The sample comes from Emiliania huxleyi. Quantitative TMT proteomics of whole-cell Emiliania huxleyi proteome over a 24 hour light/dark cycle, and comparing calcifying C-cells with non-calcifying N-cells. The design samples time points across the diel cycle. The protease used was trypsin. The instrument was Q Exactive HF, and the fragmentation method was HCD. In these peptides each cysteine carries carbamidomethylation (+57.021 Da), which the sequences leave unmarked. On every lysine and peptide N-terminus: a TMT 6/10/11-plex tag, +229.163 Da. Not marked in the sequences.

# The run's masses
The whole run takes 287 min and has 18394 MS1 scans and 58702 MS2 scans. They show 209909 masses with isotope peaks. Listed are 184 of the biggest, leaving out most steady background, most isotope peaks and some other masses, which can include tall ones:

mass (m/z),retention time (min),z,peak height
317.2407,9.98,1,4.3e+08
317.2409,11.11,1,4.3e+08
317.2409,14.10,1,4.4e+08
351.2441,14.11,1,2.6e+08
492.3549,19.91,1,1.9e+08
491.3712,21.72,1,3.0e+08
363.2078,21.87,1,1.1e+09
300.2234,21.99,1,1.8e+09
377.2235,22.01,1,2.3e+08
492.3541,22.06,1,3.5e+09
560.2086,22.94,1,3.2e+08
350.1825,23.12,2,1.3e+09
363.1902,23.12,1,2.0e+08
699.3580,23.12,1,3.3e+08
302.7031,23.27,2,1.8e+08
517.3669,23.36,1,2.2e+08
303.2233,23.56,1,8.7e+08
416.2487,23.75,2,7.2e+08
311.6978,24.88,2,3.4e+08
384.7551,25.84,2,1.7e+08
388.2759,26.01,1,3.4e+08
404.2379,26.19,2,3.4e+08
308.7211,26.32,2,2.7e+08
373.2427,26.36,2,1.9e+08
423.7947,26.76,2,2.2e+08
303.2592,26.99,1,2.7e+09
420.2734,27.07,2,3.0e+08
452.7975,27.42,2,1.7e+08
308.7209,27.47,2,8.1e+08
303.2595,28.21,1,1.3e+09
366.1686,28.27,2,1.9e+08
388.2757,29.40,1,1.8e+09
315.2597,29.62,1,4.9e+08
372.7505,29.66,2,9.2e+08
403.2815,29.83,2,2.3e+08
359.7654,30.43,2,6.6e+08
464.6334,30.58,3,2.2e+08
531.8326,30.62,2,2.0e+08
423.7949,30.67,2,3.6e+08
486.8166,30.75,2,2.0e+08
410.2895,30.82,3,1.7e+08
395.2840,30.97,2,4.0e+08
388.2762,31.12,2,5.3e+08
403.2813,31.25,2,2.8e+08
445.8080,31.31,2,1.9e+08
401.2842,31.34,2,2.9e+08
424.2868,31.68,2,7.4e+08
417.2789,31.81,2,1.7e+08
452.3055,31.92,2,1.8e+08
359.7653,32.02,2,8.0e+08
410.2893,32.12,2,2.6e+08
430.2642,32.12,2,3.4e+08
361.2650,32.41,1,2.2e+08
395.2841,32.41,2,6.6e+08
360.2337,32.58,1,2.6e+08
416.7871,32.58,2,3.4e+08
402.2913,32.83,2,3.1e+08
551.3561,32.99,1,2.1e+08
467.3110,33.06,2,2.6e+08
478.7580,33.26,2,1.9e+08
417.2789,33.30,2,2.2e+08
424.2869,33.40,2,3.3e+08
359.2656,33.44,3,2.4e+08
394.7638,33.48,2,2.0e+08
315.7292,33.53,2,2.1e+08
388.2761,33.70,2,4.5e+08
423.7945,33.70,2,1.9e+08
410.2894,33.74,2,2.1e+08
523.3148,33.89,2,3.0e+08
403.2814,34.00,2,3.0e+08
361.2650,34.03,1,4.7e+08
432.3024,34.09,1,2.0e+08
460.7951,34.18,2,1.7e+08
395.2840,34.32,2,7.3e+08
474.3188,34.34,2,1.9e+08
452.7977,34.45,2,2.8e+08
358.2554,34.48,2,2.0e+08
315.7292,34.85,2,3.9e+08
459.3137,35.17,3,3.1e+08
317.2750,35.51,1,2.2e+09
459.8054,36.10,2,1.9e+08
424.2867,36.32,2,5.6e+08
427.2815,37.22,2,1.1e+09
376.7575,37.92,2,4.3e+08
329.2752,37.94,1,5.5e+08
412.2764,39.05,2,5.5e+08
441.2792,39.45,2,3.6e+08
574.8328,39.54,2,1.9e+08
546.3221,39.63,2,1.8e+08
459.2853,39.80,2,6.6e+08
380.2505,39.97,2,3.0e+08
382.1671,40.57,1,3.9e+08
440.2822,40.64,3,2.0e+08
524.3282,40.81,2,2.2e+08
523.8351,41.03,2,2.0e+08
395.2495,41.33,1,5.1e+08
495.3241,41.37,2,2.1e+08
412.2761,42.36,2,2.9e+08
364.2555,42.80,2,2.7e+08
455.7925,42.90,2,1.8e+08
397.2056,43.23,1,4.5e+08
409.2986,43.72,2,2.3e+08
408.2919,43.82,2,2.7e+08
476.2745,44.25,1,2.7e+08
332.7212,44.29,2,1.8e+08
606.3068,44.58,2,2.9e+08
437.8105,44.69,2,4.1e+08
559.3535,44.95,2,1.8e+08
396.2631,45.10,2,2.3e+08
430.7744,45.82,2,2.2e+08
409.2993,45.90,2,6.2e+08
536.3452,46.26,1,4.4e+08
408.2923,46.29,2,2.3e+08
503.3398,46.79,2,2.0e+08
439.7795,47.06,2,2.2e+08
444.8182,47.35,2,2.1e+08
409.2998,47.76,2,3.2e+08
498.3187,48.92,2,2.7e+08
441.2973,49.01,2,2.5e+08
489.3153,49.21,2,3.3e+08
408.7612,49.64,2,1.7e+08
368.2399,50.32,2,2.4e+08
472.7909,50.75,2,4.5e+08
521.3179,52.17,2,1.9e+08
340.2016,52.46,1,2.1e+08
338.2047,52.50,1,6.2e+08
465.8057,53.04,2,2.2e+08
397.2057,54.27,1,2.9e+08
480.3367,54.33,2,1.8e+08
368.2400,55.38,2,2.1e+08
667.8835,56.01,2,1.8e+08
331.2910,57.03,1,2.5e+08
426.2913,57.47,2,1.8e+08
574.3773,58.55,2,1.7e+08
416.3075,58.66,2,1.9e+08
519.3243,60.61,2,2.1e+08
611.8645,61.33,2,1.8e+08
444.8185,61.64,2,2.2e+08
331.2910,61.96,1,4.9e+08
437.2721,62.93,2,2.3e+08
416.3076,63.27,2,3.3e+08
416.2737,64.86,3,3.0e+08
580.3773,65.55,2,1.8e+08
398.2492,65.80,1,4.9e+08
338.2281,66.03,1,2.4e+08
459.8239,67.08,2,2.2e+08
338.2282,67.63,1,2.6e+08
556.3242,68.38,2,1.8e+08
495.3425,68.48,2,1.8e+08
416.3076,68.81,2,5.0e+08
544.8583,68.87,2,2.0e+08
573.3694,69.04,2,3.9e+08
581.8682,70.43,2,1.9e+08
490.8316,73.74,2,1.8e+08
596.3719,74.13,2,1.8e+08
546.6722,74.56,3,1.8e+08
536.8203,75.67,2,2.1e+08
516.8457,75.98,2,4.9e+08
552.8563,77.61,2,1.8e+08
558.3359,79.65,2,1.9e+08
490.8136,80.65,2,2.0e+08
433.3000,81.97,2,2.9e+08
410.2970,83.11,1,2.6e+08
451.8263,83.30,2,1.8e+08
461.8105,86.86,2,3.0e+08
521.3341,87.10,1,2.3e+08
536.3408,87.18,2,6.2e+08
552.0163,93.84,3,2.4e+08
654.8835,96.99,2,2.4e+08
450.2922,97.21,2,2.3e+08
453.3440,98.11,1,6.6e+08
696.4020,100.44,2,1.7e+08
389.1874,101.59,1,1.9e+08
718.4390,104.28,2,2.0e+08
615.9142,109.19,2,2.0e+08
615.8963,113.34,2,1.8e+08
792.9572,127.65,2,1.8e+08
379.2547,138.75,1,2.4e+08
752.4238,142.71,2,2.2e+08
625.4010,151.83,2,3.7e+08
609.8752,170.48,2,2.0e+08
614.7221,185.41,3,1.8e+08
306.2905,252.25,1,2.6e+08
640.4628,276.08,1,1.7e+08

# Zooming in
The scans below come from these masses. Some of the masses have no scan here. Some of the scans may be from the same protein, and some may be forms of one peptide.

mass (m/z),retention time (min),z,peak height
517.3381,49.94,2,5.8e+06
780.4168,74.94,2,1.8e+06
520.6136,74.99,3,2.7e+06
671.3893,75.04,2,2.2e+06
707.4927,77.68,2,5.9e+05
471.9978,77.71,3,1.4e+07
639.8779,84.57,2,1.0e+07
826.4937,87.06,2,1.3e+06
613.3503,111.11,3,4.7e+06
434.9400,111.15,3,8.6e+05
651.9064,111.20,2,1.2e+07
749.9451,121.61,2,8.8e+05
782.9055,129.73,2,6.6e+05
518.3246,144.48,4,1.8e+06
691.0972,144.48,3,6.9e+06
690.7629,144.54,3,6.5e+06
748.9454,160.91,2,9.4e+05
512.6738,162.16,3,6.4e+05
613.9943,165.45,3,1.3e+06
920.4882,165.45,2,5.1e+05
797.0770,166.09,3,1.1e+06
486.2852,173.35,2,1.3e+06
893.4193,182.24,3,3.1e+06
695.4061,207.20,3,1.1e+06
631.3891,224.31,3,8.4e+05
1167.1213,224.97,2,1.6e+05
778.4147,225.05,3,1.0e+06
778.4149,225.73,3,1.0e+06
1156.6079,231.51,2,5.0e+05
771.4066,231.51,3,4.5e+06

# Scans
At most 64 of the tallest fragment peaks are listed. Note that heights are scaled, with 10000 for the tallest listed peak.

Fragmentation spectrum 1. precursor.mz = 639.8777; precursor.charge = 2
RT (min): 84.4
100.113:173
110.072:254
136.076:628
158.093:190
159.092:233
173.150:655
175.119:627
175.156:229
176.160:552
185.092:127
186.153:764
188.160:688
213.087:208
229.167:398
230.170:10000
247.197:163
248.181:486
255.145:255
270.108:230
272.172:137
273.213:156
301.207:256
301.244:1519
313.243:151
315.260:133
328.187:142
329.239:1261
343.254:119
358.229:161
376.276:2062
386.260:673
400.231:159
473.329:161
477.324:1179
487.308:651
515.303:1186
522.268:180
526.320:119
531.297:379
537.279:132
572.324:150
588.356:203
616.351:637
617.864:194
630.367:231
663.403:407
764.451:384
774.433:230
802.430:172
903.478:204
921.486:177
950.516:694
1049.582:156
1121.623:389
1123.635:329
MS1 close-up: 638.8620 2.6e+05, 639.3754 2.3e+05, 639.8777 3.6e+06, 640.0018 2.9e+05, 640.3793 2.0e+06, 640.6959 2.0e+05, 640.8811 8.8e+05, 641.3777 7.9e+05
Plausible peptides: {"VGETWTK": "99%"}
Peak labels: imm. W (159.09); intact tag (230.17); a1 (301.24); b1 (329.24); y1 (376.28); b2 (386.26); y2 (477.32); a3 (487.31); b3 (515.30); a4 (588.36); b4 (616.35); y3 (663.40); y4 (764.45); a5 (774.43); b5 (802.43); b6 (903.48); y6 (950.52)

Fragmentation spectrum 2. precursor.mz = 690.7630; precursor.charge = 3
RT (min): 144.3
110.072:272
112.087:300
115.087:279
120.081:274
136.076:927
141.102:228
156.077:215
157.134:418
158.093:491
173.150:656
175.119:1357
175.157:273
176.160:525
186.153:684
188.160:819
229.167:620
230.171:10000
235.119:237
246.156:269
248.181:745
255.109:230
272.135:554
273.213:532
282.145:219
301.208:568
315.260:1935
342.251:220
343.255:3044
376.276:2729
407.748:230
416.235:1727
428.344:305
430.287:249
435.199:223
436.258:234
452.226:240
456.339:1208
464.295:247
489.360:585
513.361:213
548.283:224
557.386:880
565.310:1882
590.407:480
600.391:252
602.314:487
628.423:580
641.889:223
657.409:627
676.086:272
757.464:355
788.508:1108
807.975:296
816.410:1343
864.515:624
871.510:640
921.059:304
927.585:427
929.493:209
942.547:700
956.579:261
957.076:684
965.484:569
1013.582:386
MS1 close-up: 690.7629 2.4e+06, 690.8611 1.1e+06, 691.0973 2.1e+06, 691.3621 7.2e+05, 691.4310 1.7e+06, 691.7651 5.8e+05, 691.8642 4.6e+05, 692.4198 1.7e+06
Plausible peptides: {"LLTAEGGAAIRPTTIK": "99%"}
Peak labels: imm. R-NH3 (112.09); intact tag (230.17); a1 (315.26); b1 (343.26); y1 (376.28); a2 (428.34); b2 (456.34); y6-NH3²⁺ (464.30); y2 (489.36); b3 (557.39); y3 (590.41); y9²⁺ (600.39); b4 (628.42); b11²⁺ (641.89); y11²⁺ (657.41); b5 (757.46); y5 (788.51); y14²⁺ (807.98); y15²⁺ (864.52); b7 (871.51); y6-NH3 (927.59); b8 (942.55); b9 (1013.58)

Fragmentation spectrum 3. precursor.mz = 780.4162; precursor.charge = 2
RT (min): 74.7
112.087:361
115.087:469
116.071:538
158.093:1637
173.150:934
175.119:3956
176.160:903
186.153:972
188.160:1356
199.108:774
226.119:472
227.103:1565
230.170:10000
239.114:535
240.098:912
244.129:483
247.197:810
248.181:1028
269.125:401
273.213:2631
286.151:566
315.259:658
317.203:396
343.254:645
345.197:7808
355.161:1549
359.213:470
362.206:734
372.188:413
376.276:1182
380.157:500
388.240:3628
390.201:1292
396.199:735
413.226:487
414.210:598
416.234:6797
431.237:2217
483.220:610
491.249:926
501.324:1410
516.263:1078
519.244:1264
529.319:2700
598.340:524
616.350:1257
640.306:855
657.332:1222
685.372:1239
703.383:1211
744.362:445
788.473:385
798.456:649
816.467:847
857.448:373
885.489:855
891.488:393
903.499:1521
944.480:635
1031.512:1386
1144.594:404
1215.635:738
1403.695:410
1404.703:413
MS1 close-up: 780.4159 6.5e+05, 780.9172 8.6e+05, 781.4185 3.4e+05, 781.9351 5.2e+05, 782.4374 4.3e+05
Plausible peptides: {"DAISSLSPEQQR": "99%"}
Peak labels: imm. R-NH3 (112.09); y1-NH3 (158.09); y1 (175.12); internal PE-CO (199.11); internal PE (227.10); intact tag (230.17); y2-NH3 (286.15); a1 (317.20); b1 (345.20); internal PEQ (355.16); a2 (388.24); y3-H2O (413.23); y3-NH3 (414.21); b2 (416.23); y3 (431.24); internal PEQQ (483.22); a3 (501.32); y9²⁺ (516.26); b3 (529.32); b4-H2O (598.34); b4 (616.35); y5-NH3 (640.31); y5 (657.33); b5-H2O (685.37); b5 (703.38); y6 (744.36); a6 (788.47); b6-H2O (798.46); b6 (816.47); y7 (857.45); b7-H2O (885.49); b7 (903.50); y8 (944.48); y9 (1031.51); y10 (1144.59); y11 (1215.64)

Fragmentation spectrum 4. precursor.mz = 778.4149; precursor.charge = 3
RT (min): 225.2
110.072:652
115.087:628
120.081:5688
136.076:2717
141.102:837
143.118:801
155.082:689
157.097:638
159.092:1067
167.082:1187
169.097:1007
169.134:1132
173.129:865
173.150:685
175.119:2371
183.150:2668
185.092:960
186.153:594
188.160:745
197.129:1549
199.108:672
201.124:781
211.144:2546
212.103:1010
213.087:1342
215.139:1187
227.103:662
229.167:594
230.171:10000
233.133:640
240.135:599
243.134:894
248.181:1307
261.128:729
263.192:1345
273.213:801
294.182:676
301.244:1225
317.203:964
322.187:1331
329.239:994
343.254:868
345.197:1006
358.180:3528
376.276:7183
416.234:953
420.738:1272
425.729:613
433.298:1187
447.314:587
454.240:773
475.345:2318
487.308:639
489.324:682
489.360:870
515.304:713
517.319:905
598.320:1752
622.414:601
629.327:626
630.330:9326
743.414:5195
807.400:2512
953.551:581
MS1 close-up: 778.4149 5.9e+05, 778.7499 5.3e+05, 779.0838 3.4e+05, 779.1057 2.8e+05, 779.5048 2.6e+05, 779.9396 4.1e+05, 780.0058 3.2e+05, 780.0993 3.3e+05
Plausible peptides: {"DAVDIPLM[+15.9949]LEALPSATEFR": "99%"}
Peak labels: imm. F (120.08); y1 (175.12); intact tag (230.17); a1 (317.20); y2 (322.19); b1 (345.20); internal PLM[+15.9949] (358.18); b2 (416.23); a3 (487.31); b3 (515.30); b4 (630.33); b5 (743.41); y7 (807.40); b7 (953.55)

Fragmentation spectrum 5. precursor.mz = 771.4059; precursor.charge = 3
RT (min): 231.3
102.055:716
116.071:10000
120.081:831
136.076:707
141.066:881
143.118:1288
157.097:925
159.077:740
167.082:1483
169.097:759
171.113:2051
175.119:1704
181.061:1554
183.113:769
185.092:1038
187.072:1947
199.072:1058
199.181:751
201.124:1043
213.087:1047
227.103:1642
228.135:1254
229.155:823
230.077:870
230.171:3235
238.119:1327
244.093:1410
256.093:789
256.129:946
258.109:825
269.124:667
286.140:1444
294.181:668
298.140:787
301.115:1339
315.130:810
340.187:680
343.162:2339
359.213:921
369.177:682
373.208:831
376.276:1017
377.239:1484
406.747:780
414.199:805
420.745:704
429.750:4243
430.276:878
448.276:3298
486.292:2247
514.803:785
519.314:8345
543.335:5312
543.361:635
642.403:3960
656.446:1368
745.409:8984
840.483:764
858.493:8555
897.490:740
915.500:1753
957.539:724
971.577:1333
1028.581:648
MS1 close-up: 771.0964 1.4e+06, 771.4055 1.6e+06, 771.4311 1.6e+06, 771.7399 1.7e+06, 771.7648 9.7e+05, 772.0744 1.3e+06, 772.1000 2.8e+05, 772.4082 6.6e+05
Plausible peptides: {"FAAPELLGGDAAAAGEGAVADLP": "90%"}
Peak labels: imm. E (102.06); y1 (116.07); imm. F (120.08); internal LGG (228.14); y2 (229.16); internal GGD (230.08); intact tag (230.17); internal GDA (244.09); internal DAA (258.11); internal VAD (286.14); internal APE (298.14); internal GGDA (301.12); internal GDAA (315.13); internal PEL (340.19); internal LGGD (343.16); internal AAPE (369.18); b1 (377.24); b2 (448.28); b3 (519.31); b5 (745.41); b6-H2O (840.48); b6 (858.49); b7 (971.58)

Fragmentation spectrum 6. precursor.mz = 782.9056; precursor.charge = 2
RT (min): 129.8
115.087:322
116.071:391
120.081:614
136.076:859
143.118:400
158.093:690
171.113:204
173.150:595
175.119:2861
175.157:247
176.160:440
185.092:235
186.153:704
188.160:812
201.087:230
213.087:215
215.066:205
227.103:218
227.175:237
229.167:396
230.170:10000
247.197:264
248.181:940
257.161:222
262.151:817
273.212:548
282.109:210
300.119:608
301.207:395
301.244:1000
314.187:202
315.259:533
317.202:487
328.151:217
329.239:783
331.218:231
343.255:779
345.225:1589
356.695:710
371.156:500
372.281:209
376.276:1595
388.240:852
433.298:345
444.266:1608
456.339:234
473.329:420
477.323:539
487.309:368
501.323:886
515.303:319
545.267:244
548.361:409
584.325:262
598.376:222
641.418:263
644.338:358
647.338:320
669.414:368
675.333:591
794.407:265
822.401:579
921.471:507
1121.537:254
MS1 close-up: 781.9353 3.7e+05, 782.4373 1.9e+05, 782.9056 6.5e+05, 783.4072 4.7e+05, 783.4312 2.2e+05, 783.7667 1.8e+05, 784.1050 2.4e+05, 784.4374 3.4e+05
Plausible peptides: {"VDACFVPSDAVR": "99%"}
Peak labels: imm. F (120.08); y1-NH3 (158.09); y1 (175.12); intact tag (230.17); y2-NH3 (257.16); internal PSD-H2O (282.11); internal PSD (300.12); a1 (301.24); b1 (329.24); y3 (345.23); internal PSDA (371.16); b2 (444.27); a3 (487.31); b3 (515.30); y6 (644.34); a4 (647.34); b4 (675.33); a5 (794.41); b5 (822.40); b6 (921.47); y10 (1121.54)

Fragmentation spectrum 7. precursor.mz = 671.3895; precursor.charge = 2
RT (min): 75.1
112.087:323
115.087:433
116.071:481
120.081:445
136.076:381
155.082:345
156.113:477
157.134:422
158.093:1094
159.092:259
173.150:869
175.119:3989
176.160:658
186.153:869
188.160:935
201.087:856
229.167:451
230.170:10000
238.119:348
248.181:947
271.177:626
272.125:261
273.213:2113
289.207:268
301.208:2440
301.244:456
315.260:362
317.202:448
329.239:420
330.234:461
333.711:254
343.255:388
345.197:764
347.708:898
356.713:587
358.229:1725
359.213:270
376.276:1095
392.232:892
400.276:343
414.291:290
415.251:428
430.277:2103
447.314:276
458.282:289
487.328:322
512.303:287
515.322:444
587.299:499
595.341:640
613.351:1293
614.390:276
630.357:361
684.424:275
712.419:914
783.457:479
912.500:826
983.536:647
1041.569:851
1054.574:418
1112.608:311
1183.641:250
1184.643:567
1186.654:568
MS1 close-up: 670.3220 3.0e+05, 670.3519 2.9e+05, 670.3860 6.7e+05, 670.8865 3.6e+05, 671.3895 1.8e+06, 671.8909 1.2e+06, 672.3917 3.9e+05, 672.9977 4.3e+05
Plausible peptides: {"AGPGTVAEAAIR": "99%"}
Peak labels: imm. R-NH3 (112.09); y1-NH3 (158.09); y1 (175.12); intact tag (230.17); y2-NH3 (271.18); internal AEA (272.13); a1 (273.21); b1 (301.21); a2 (330.23); b2 (358.23); y4 (430.28); b4 (512.30); b5-H2O (595.34); b5 (613.35); y6 (630.36); a6 (684.42); b6 (712.42); b7 (783.46); b8 (912.50); b9 (983.54); y11 (1041.57); b10 (1054.57)

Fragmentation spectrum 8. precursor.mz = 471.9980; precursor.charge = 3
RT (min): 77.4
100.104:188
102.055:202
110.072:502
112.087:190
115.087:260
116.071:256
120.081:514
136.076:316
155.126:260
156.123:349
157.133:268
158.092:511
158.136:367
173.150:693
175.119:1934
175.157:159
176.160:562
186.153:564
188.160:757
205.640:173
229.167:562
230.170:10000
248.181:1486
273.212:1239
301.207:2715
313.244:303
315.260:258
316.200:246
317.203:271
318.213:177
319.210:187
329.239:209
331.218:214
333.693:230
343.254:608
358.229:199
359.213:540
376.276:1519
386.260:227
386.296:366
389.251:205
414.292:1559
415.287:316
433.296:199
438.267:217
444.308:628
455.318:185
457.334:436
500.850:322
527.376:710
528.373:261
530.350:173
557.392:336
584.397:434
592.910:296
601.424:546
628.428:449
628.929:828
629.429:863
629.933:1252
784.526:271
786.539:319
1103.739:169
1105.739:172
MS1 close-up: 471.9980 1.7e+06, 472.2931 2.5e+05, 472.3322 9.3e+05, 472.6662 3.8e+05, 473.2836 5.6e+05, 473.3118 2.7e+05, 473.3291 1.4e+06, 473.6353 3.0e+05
Plausible peptides: {"ALLGKPK": "98%"}
Peak labels: intact tag (230.17); a1 (273.21); b1 (301.21); y1 (376.28); a2 (386.30); b2 (414.29); y4²⁺ (444.31); y2-H2O (455.32); y5²⁺ (500.85); b3 (527.38); internal LGK (528.37); y6²⁺ (557.39); b4 (584.40)

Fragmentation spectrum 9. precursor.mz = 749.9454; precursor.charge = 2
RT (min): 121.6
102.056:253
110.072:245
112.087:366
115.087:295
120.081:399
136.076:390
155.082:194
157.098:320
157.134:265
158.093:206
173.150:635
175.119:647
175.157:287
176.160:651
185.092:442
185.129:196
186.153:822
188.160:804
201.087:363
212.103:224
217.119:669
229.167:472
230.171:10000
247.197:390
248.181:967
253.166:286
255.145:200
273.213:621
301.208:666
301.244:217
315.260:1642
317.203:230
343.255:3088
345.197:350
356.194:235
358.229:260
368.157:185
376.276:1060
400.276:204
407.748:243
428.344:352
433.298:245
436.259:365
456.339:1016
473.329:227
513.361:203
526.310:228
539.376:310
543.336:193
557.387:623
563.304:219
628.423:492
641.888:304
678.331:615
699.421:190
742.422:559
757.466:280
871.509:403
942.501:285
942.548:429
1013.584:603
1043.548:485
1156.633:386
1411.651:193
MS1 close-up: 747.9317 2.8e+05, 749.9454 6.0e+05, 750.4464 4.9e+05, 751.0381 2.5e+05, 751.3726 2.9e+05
Against scan 2, the neutral mass is about 571.39 Da lighter. Recurring here: that scan's b2, b3, b4, b5, b7, b8, b9 and b11²⁺. Moved by the same mass: that scan's y5 to 217.12 (y2 here).
Plausible peptides: {"LLTAEGGAAIRPT": "99%"}
Peak labels: y1-H2O (102.06); imm. R-NH3 (112.09); y2 (217.12); intact tag (230.17); a1 (315.26); b1 (343.26); y3-NH3 (356.19); a2 (428.34); b2 (456.34); b3-H2O (539.38); b3 (557.39); b4 (628.42); b11²⁺ (641.89); y8 (742.42); b5 (757.47); b7 (871.51); y10 (942.50); b8 (942.55); b9 (1013.58); y11 (1043.55); y12 (1156.63)

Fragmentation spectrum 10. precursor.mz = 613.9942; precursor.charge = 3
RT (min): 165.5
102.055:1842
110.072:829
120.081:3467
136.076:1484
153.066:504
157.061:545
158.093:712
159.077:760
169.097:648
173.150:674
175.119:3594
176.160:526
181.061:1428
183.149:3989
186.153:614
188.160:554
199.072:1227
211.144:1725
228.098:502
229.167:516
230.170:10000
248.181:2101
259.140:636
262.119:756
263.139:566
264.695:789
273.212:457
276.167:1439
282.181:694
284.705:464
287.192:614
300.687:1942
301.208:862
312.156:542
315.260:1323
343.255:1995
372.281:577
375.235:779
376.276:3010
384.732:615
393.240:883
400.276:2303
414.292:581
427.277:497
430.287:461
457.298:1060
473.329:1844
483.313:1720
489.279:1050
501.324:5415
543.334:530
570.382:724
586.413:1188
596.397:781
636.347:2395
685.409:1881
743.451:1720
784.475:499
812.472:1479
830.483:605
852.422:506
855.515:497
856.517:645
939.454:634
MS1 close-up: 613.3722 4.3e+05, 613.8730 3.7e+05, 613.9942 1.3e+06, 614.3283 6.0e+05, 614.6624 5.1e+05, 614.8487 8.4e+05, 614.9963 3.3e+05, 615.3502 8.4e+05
Plausible peptides: {"IGTLESASSEFNVTR": "99%"}
Peak labels: imm. E (102.06); imm. F (120.08); y1-NH3 (158.09); internal GT (159.08); y1 (175.12); intact tag (230.17); y2-NH3 (259.14); internal FN (262.12); y2 (276.17); a1 (315.26); b1 (343.26); a2 (372.28); y3 (375.24); b2 (400.28); a3 (473.33); b3-H2O (483.31); y4 (489.28); b3 (501.32); b4-H2O (596.40); y5 (636.35); b5 (743.45); b6-H2O (812.47); b6 (830.48); y7 (852.42); y8 (939.45)

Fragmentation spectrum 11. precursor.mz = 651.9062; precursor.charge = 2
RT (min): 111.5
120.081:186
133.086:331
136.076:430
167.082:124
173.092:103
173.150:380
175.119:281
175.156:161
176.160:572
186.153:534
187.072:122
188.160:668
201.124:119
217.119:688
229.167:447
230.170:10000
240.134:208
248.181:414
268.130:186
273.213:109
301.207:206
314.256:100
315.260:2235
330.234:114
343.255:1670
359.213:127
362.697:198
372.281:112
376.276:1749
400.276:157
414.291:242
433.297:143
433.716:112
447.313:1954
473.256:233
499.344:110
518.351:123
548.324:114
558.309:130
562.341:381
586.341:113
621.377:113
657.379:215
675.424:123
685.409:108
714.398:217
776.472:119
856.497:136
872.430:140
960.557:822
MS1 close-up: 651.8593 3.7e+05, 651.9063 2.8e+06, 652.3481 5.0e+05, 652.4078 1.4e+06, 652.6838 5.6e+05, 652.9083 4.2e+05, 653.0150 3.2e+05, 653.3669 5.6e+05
Plausible peptides: {"IPSTLDAK": "95%"}
Peak labels: intact tag (230.17); a1 (315.26); b1 (343.26); y1 (376.28); y2 (447.31); a3 (499.34); y3 (562.34); y4 (675.42); y5 (776.47); b6 (856.50); y7 (960.56)

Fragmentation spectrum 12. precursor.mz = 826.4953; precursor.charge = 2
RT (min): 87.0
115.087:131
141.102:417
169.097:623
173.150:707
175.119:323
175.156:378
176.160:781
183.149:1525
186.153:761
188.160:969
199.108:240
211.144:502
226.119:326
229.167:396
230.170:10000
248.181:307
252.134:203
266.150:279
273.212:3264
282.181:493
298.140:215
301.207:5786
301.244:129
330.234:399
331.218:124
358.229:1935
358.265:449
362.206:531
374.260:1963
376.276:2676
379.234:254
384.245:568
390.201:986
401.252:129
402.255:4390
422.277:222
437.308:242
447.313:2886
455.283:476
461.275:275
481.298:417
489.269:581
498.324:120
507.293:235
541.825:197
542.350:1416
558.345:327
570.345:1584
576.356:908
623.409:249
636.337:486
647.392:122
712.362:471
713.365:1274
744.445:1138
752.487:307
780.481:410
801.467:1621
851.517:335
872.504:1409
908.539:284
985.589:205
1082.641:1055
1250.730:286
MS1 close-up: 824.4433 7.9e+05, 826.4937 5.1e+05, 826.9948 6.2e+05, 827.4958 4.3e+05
Plausible peptides: {"ATPAPIAGPAEAK": "99%"}
Peak labels: internal PA-CO (141.10); internal PA (169.10); internal PI-CO (183.15); internal TP (199.11); internal PI (211.14); internal AGP (226.12); intact tag (230.17); internal PAP (266.15); a1 (273.21); internal API (282.18); internal PAE (298.14); b1 (301.21); y1-H2O (358.27); a2 (374.26); y1 (376.28); internal PAPI (379.23); b2-H2O (384.25); b2 (402.26); y2 (447.31); b3-H2O (481.30); internal PAPIAG (507.29); y9²⁺ (541.83); a4 (542.35); y3-H2O (558.35); b4 (570.35); y3 (576.36); y4 (647.39); y5 (744.45); a6 (752.49); b6 (780.48); y6 (801.47); b7 (851.52); y7 (872.50); b8 (908.54); y8 (985.59); y9 (1082.64); y11 (1250.73)

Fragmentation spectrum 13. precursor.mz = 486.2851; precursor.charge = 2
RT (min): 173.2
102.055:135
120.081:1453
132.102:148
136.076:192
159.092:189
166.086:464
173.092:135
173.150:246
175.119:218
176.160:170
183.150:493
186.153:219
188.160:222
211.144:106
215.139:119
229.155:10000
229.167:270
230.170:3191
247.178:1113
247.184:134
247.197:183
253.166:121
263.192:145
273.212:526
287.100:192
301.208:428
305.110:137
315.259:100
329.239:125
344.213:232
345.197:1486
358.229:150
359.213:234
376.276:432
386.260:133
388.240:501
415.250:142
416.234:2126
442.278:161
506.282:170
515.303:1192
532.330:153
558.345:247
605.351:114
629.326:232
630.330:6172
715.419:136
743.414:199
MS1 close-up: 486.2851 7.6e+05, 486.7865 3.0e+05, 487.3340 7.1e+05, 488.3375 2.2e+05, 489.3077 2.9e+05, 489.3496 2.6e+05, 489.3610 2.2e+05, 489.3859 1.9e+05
Against scan 4, this peptide measures about 1361.67 Da lighter. Shared peaks include that scan's b1, b2, b3, b4 and b5.
Plausible peptides: {"DAVDIPL": "98%"}
Peak labels: y1 (132.10); y2-H2O (211.14); y2 (229.16); intact tag (230.17); b1 (345.20); a2 (388.24); b2 (416.23); b3 (515.30); b4 (630.33); a5 (715.42); b5 (743.41)

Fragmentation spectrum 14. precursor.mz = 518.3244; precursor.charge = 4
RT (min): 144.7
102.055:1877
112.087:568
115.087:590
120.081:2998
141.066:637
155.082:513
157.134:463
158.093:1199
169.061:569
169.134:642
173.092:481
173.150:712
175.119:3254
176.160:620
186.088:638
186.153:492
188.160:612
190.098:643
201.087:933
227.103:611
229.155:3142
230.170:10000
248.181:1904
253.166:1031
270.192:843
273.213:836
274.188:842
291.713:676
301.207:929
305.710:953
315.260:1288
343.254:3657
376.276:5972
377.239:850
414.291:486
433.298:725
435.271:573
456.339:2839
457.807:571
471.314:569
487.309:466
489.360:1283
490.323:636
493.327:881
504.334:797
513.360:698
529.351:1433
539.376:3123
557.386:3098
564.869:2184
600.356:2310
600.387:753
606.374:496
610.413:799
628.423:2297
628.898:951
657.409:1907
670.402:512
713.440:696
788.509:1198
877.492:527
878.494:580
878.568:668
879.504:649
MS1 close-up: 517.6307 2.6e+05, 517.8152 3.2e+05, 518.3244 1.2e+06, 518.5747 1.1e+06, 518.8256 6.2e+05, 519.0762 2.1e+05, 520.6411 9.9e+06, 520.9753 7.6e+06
Same neutral mass as scan 2, at another charge and at about the same time. The peaks in common include that scan's b2, b3, b4, y1, y2, y5, y9²⁺ and y11²⁺.
Plausible peptides: {"LLTAEGGAAIRPTTIK": "99%"}
Peak labels: imm. E (102.06); imm. R-NH3 (112.09); internal GGA (186.09); intact tag (230.17); a1 (315.26); b1 (343.25); y1 (376.28); b2 (456.34); y2 (489.36); y7²⁺ (529.35); b3-H2O (539.38); b3 (557.39); y8²⁺ (564.87); y9²⁺ (600.39); b4-H2O (610.41); b4 (628.42); y10²⁺ (628.90); y11²⁺ (657.41); y5 (788.51)

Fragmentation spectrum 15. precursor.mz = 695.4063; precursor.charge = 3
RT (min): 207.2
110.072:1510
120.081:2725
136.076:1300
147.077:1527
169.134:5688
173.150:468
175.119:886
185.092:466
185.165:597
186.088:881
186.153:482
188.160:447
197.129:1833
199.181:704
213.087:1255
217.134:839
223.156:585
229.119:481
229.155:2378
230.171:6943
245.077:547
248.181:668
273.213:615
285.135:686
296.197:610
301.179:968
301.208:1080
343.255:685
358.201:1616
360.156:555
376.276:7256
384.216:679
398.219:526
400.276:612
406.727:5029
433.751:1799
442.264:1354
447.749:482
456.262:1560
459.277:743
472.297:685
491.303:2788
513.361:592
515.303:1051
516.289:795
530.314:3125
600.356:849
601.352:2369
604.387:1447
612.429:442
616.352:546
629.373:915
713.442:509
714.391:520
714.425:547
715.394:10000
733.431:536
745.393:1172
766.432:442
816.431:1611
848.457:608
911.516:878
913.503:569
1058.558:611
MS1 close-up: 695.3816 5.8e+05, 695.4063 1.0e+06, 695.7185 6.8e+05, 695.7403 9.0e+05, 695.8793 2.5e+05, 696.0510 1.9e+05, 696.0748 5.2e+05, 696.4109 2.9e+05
Plausible peptides: {"ATGAANPVVLIDEIDK": "99%"}
Peak labels: intact tag (230.17); a1 (273.21); internal PVV (296.20); b1 (301.21); y1 (376.28); b3 (459.28); y2 (491.30); b4 (530.31); b5 (601.35); y3 (604.39); b6 (715.39); y4 (733.43); y5 (848.46); b8 (911.52)

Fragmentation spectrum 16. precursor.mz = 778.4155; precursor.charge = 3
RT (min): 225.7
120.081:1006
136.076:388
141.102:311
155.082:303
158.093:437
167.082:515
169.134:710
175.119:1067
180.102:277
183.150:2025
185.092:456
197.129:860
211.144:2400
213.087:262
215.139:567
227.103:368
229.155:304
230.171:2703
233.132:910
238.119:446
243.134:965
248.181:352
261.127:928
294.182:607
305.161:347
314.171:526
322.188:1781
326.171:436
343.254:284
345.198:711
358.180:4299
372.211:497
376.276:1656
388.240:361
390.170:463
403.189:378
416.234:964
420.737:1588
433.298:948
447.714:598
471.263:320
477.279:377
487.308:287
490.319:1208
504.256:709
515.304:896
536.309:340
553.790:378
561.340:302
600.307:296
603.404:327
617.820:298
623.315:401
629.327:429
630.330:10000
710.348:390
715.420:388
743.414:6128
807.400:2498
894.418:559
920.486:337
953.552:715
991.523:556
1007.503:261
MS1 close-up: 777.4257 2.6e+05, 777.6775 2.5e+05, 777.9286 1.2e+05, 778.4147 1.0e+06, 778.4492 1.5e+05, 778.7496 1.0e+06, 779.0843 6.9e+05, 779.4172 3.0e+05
The same precursor as scan 4. Shared peaks include that scan's b2, b3, b4, b5, b7, y1, y2 and y7.
Plausible peptides: {"DAVDIPLM[+15.9949]LEALPSATEFR": "99%"}
Peak labels: imm. F (120.08); y1-NH3 (158.09); internal PS-H2O (167.08); y1 (175.12); internal IP-CO (183.15); internal PS (185.09); internal IP (211.14); internal LE-CO (215.14); intact tag (230.17); internal LM[+15.9949]-CO (233.13); internal LE (243.13); internal LM[+15.9949] (261.13); y2-NH3 (305.16); internal LEA (314.17); y2 (322.19); internal DIP (326.17); b1 (345.20); internal PLM[+15.9949] (358.18); a2 (388.24); internal M[+15.9949]LE (390.17); b2 (416.23); internal IPLM[+15.9949] (471.26); a3 (487.31); b3 (515.30); internal PLM[+15.9949]LE (600.31); y5 (623.32); b4 (630.33); y6 (710.35); a5 (715.42); b5 (743.41); y7 (807.40); y8 (920.49); b7 (953.55); y9 (991.52)

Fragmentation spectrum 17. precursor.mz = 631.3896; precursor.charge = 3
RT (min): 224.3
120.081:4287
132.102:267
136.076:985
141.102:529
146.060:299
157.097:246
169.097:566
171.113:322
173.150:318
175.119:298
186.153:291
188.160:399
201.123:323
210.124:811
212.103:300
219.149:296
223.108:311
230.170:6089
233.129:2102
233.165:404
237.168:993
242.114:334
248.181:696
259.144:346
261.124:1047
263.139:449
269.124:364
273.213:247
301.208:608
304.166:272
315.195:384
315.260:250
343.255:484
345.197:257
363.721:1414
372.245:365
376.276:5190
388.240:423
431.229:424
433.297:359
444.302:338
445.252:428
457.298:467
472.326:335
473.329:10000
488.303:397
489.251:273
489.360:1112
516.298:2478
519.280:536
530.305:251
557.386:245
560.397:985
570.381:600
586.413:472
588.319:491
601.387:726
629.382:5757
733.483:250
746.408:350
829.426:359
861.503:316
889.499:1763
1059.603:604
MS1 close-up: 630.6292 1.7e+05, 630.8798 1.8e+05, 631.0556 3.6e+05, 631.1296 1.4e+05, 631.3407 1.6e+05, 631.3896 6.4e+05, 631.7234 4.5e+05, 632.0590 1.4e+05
Plausible peptides: {"ASQLPYIGVFLPK as its M+1 isotope": "99%"}
Peak labels: imm. F (120.08); imm. Y (136.08); internal GV (157.10); internal IG (171.11); intact tag (230.17); internal PY-CO (233.13); y2²⁺ (237.17); internal PY (261.12); a1 (273.21); b1 (301.21); internal GVF (304.17); y1 (376.28); b2 (388.24); internal PYIG (431.23); y2 (473.33); a3 (488.30); b3 (516.30); y3 (586.41); a4 (601.39); b4 (629.38); y4 (733.48); a6 (861.50); b6 (889.50); b8 (1059.60)

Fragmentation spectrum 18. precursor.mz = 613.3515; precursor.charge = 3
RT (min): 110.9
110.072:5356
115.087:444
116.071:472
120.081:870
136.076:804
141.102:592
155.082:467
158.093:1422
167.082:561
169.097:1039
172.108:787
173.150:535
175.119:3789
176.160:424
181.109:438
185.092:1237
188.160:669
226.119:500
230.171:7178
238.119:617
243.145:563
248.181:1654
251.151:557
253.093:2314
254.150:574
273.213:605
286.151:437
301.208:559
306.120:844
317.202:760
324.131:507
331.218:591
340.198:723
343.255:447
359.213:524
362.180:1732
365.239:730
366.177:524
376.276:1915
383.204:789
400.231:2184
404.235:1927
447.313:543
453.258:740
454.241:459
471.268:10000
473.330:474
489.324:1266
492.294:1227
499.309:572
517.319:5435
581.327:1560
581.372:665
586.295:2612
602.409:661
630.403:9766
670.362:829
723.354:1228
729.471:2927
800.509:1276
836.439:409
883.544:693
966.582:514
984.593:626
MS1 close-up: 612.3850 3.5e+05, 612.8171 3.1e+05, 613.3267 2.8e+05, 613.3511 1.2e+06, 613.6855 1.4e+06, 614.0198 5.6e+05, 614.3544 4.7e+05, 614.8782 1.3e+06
Plausible peptides: {"SSLLVATTIHDAPAGR": "99%"}
Peak labels: imm. H (110.07); internal AP-CO (141.10); y1-NH3 (158.09); internal AP (169.10); y1 (175.12); internal PAG (226.12); intact tag (230.17); internal IH (251.15); internal HD (253.09); y3-NH3 (286.15); b1 (317.20); internal HDA (324.13); y7²⁺ (362.18); internal IHD (366.18); y4-NH3 (383.20); y4 (400.23); b2 (404.24); y5-NH3 (454.24); y5 (471.27); a3 (489.32); b3-H2O (499.31); b3 (517.32); y6 (586.30); a4 (602.41); b4 (630.40); y7 (723.35); b5 (729.47); b6 (800.51); y8 (836.44); b7-H2O (883.54); b8-H2O (984.59)

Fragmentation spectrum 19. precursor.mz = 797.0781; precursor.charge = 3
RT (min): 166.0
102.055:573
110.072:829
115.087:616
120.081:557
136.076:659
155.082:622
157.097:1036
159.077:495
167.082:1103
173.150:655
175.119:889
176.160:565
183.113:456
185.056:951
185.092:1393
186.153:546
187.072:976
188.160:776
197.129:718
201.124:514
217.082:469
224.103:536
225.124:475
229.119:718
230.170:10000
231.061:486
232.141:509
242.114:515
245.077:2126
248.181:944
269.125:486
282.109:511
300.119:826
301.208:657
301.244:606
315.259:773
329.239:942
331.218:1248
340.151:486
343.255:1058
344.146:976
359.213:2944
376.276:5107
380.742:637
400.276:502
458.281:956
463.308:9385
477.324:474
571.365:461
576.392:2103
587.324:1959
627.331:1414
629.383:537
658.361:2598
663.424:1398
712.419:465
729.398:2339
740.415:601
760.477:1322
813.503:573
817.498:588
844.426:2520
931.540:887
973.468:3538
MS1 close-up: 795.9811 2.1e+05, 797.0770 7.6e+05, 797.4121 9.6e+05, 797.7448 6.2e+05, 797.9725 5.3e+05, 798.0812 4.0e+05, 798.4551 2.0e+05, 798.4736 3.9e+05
Plausible peptides: {"VEEAADELDDAAGGGPSLSK": "99%"}
Peak labels: imm. E (102.06); internal GP (155.08); internal PS-CO (157.10); internal AD-CO (159.08); internal PS-H2O (167.08); internal SL-H2O (183.11); internal PS (185.09); internal AD (187.07); internal SL (201.12); internal DE-CO (217.08); internal GPS-H2O (224.10); internal LD (229.12); intact tag (230.17); internal DD (231.06); internal GPS (242.11); internal DE (245.08); internal GGGP (269.13); a1 (301.24); b1 (329.24); internal LDD (344.15); y1 (376.28); y5²⁺ (380.74); b2 (458.28); y2 (463.31); y3 (576.39); b3 (587.32); b4 (658.36); y4 (663.42); b5 (729.40); y5 (760.48); y6 (817.50); b6 (844.43); y8 (931.54); b7 (973.47)

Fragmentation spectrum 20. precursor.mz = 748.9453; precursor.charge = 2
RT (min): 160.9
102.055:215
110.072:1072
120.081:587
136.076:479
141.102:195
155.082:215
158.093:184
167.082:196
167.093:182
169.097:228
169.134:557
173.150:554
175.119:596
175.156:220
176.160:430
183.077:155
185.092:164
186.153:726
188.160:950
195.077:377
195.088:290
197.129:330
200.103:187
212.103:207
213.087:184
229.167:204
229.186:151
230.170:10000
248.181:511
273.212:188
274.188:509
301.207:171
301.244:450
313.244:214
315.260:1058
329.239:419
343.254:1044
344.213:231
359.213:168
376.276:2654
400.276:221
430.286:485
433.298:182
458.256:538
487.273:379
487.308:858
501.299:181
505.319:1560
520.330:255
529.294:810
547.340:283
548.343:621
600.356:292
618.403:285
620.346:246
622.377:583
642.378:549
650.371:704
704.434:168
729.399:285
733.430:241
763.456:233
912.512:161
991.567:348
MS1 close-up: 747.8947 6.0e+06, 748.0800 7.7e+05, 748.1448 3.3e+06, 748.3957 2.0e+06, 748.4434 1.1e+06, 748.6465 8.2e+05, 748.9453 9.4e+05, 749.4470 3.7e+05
Plausible peptides: {"LSGYILDEK as its M+1 isotope": "99%"}
Peak labels: imm. E (102.06); imm. Y (136.08); intact tag (230.17); a1 (315.26); b1 (343.25); y1 (376.28); b2 (430.29); b3 (487.31); y2 (505.32); y3 (620.35); a4 (622.38); b4 (650.37); y4 (733.43); b5 (763.46); b7 (991.57)

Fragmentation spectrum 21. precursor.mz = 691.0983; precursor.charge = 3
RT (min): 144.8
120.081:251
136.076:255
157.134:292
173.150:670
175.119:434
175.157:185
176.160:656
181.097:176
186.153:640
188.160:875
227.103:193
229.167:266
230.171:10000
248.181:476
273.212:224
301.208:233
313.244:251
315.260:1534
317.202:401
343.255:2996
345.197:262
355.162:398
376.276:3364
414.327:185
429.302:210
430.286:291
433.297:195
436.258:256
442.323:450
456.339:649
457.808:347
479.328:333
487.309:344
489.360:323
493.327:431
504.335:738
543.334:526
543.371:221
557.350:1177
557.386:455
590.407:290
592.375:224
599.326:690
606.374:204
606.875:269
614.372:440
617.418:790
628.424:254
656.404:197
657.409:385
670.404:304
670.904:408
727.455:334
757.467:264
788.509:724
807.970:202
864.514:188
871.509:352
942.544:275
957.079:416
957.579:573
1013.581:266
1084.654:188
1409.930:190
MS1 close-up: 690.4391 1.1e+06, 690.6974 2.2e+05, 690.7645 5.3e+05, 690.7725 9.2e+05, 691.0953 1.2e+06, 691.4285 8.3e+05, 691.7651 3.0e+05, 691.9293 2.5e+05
Plausible peptides: {"LLTAEGGAAIRPTTIK as its M+1 isotope": "99%"}
Peak labels: intact tag (230.17); a1 (315.26); b1 (343.26); y1 (376.28); b2 (456.34); y2 (489.36); b3 (557.39); y3 (590.41); b4 (628.42); y11²⁺ (657.41); b5 (757.47); y5 (788.51); y14²⁺ (807.97); y15²⁺ (864.51); b7 (871.51); b8 (942.54); b9 (1013.58)

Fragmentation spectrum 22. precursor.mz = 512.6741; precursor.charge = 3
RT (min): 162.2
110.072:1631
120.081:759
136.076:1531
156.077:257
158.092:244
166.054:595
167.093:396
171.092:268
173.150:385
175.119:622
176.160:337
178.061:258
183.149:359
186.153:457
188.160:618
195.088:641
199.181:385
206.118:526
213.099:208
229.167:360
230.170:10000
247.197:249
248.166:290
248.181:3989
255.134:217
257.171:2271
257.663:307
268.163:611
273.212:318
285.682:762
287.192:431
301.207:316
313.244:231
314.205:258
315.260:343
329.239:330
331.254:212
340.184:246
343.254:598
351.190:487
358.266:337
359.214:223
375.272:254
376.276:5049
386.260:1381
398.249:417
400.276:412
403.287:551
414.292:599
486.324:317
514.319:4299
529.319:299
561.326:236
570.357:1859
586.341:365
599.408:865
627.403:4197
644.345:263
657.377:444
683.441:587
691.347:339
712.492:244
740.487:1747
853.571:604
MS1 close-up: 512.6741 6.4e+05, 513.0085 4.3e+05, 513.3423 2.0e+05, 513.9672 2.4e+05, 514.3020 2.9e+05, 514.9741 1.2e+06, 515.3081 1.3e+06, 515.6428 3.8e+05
Plausible peptides: {"GVQLLLLGHK": "99%"}
Peak labels: imm. H (110.07); internal GH-CO (167.09); internal GH (195.09); intact tag (230.17); y2²⁺ (257.17); y3²⁺ (285.68); b1 (287.19); a2 (358.27); y1 (376.28); b2 (386.26); a3 (486.32); b3 (514.32); y3 (570.36); a4 (599.41); b4 (627.40); y4 (683.44); a5 (712.49); b5 (740.49); b6 (853.57)

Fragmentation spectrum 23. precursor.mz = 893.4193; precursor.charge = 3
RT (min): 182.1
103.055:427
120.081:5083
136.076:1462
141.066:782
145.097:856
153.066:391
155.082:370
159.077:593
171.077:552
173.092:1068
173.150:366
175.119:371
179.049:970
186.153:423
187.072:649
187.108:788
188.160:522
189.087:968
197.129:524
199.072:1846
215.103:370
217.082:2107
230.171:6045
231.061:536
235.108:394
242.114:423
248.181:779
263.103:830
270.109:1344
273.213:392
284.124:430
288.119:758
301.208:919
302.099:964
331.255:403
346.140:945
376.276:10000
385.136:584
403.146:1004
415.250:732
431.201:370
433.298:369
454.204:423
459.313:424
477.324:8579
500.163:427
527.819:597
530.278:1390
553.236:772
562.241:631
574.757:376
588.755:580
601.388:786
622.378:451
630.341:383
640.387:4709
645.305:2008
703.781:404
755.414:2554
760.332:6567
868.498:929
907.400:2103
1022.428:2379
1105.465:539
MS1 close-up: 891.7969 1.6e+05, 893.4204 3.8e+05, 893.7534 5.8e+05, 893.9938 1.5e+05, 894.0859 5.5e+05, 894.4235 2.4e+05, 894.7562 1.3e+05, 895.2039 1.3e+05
Plausible peptides: {"ANDDDFDTADDVASELDYTK": "99%"}
Peak labels: imm. F (120.08); imm. Y (136.08); internal AS-H2O (141.07); internal TA-CO (145.10); internal TA-H2O (155.08); internal AS (159.08); internal TA (173.09); internal AD (187.07); internal DV-CO (187.11); internal DT-CO (189.09); internal DT-H2O (199.07); internal DV (215.10); internal DT (217.08); intact tag (230.17); internal DD (231.06); internal DF-CO (235.11); internal DF (263.10); internal DTA-H2O (270.11); a1 (273.21); internal DTA (288.12); b1 (301.21); internal ADD (302.10); y1 (376.28); internal DTAD (403.15); b2 (415.25); y2-H2O (459.31); y2 (477.32); b3 (530.28); y3-H2O (622.38); y3 (640.39); b4 (645.31); y4 (755.41); b5 (760.33); y5 (868.50); b6 (907.40); b7 (1022.43); b8-H2O (1105.47)

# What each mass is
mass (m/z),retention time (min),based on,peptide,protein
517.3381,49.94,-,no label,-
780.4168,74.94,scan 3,DAISSLSPEQQR,Uncharacterized protein (R1FQN2)
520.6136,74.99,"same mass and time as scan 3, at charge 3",DAISSLSPEQQR,Uncharacterized protein (R1FQN2)
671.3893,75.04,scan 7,AGPGTVAEAAIR,monogalactosyldiacylglycerol synthase (R1FHB7)
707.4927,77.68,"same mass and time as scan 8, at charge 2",ALLGKPK,Uncharacterized protein (R1FQN2)
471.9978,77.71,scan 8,ALLGKPK,Uncharacterized protein (R1FQN2)
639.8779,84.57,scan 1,VGETWTK,Uncharacterized protein (R1FQN2)
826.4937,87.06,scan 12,ATPAPIAGPAEAK,Uncharacterized protein (R1FQN2)
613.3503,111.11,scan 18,SSLLVATTIHDAPAGR,Uncharacterized protein (R1FQN2)
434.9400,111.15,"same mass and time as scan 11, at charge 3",IPSTLDAK,Uncharacterized protein (R1FQN2)
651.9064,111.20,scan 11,IPSTLDAK,Uncharacterized protein (R1FQN2)
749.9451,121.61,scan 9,LLTAEGGAAIRPT,Uncharacterized protein (R1FQN2)
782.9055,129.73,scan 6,VDACFVPSDAVR,monogalactosyldiacylglycerol synthase (R1FHB7)
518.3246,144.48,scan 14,LLTAEGGAAIRPTTIK,Uncharacterized protein (R1FQN2)
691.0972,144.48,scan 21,LLTAEGGAAIRPTTIK as its M+1 isotope,Uncharacterized protein (R1FQN2)
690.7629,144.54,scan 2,LLTAEGGAAIRPTTIK,Uncharacterized protein (R1FQN2)
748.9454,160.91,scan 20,LSGYILDEK as its M+1 isotope,Lon protease homolog (R1EEI4)
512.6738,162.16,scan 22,GVQLLLLGHK,Lon protease homolog (R1EEI4)
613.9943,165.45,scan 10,IGTLESASSEFNVTR,Lon protease homolog (R1EEI4)
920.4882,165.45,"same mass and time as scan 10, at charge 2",IGTLESASSEFNVTR,Lon protease homolog (R1EEI4)
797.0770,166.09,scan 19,VEEAADELDDAAGGGPSLSK,Lon protease homolog (R1EEI4)
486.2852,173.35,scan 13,DAVDIPL,Uncharacterized protein (R1FQN2)
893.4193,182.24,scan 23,ANDDDFDTADDVASELDYTK,Uncharacterized protein (R1FQN2)
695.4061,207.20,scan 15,ATGAANPVVLIDEIDK,Lon protease homolog (R1EEI4)
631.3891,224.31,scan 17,ASQLPYIGVFLPK as its M+1 isotope,Lon protease homolog (R1EEI4)
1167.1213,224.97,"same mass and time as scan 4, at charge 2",DAVDIPLM[+15.9949]LEALPSATEFR,Uncharacterized protein (R1FQN2)
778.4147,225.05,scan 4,DAVDIPLM[+15.9949]LEALPSATEFR,Uncharacterized protein (R1FQN2)
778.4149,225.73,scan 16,DAVDIPLM[+15.9949]LEALPSATEFR,Uncharacterized protein (R1FQN2)
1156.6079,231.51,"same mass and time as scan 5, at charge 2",FAAPELLGGDAAAAGEGAVADLP,Uncharacterized protein (R1FQN2)
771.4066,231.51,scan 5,FAAPELLGGDAAAAGEGAVADLP,Uncharacterized protein (R1FQN2)

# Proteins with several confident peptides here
- Scans 1, 2, 3, 4, 5, 8, 9, 11, 12, 13, 14, 16, 18, 21 and 23: 12 peptides of Uncharacterized protein (EMIHUDRAFT_440893, R1FQN2). These scans cover residues 434-464, 670-733, 738-744, 812-827 and 840-862 of its 862 residues.
- Scans 6 and 7: 2 peptides of monogalactosyldiacylglycerol synthase (EMIHUDRAFT_467938, R1FHB7). These scans cover residues 279-290 and 390-401 of its 738 residues.
- Scans 10, 15, 17, 19, 20 and 22: 6 peptides of Lon protease homolog (EMIHUDRAFT_424835, R1EEI4). These scans cover residues 132-144, 231-240, 258-277, 471-485, 626-641 and 705-713 of its 1011 residues.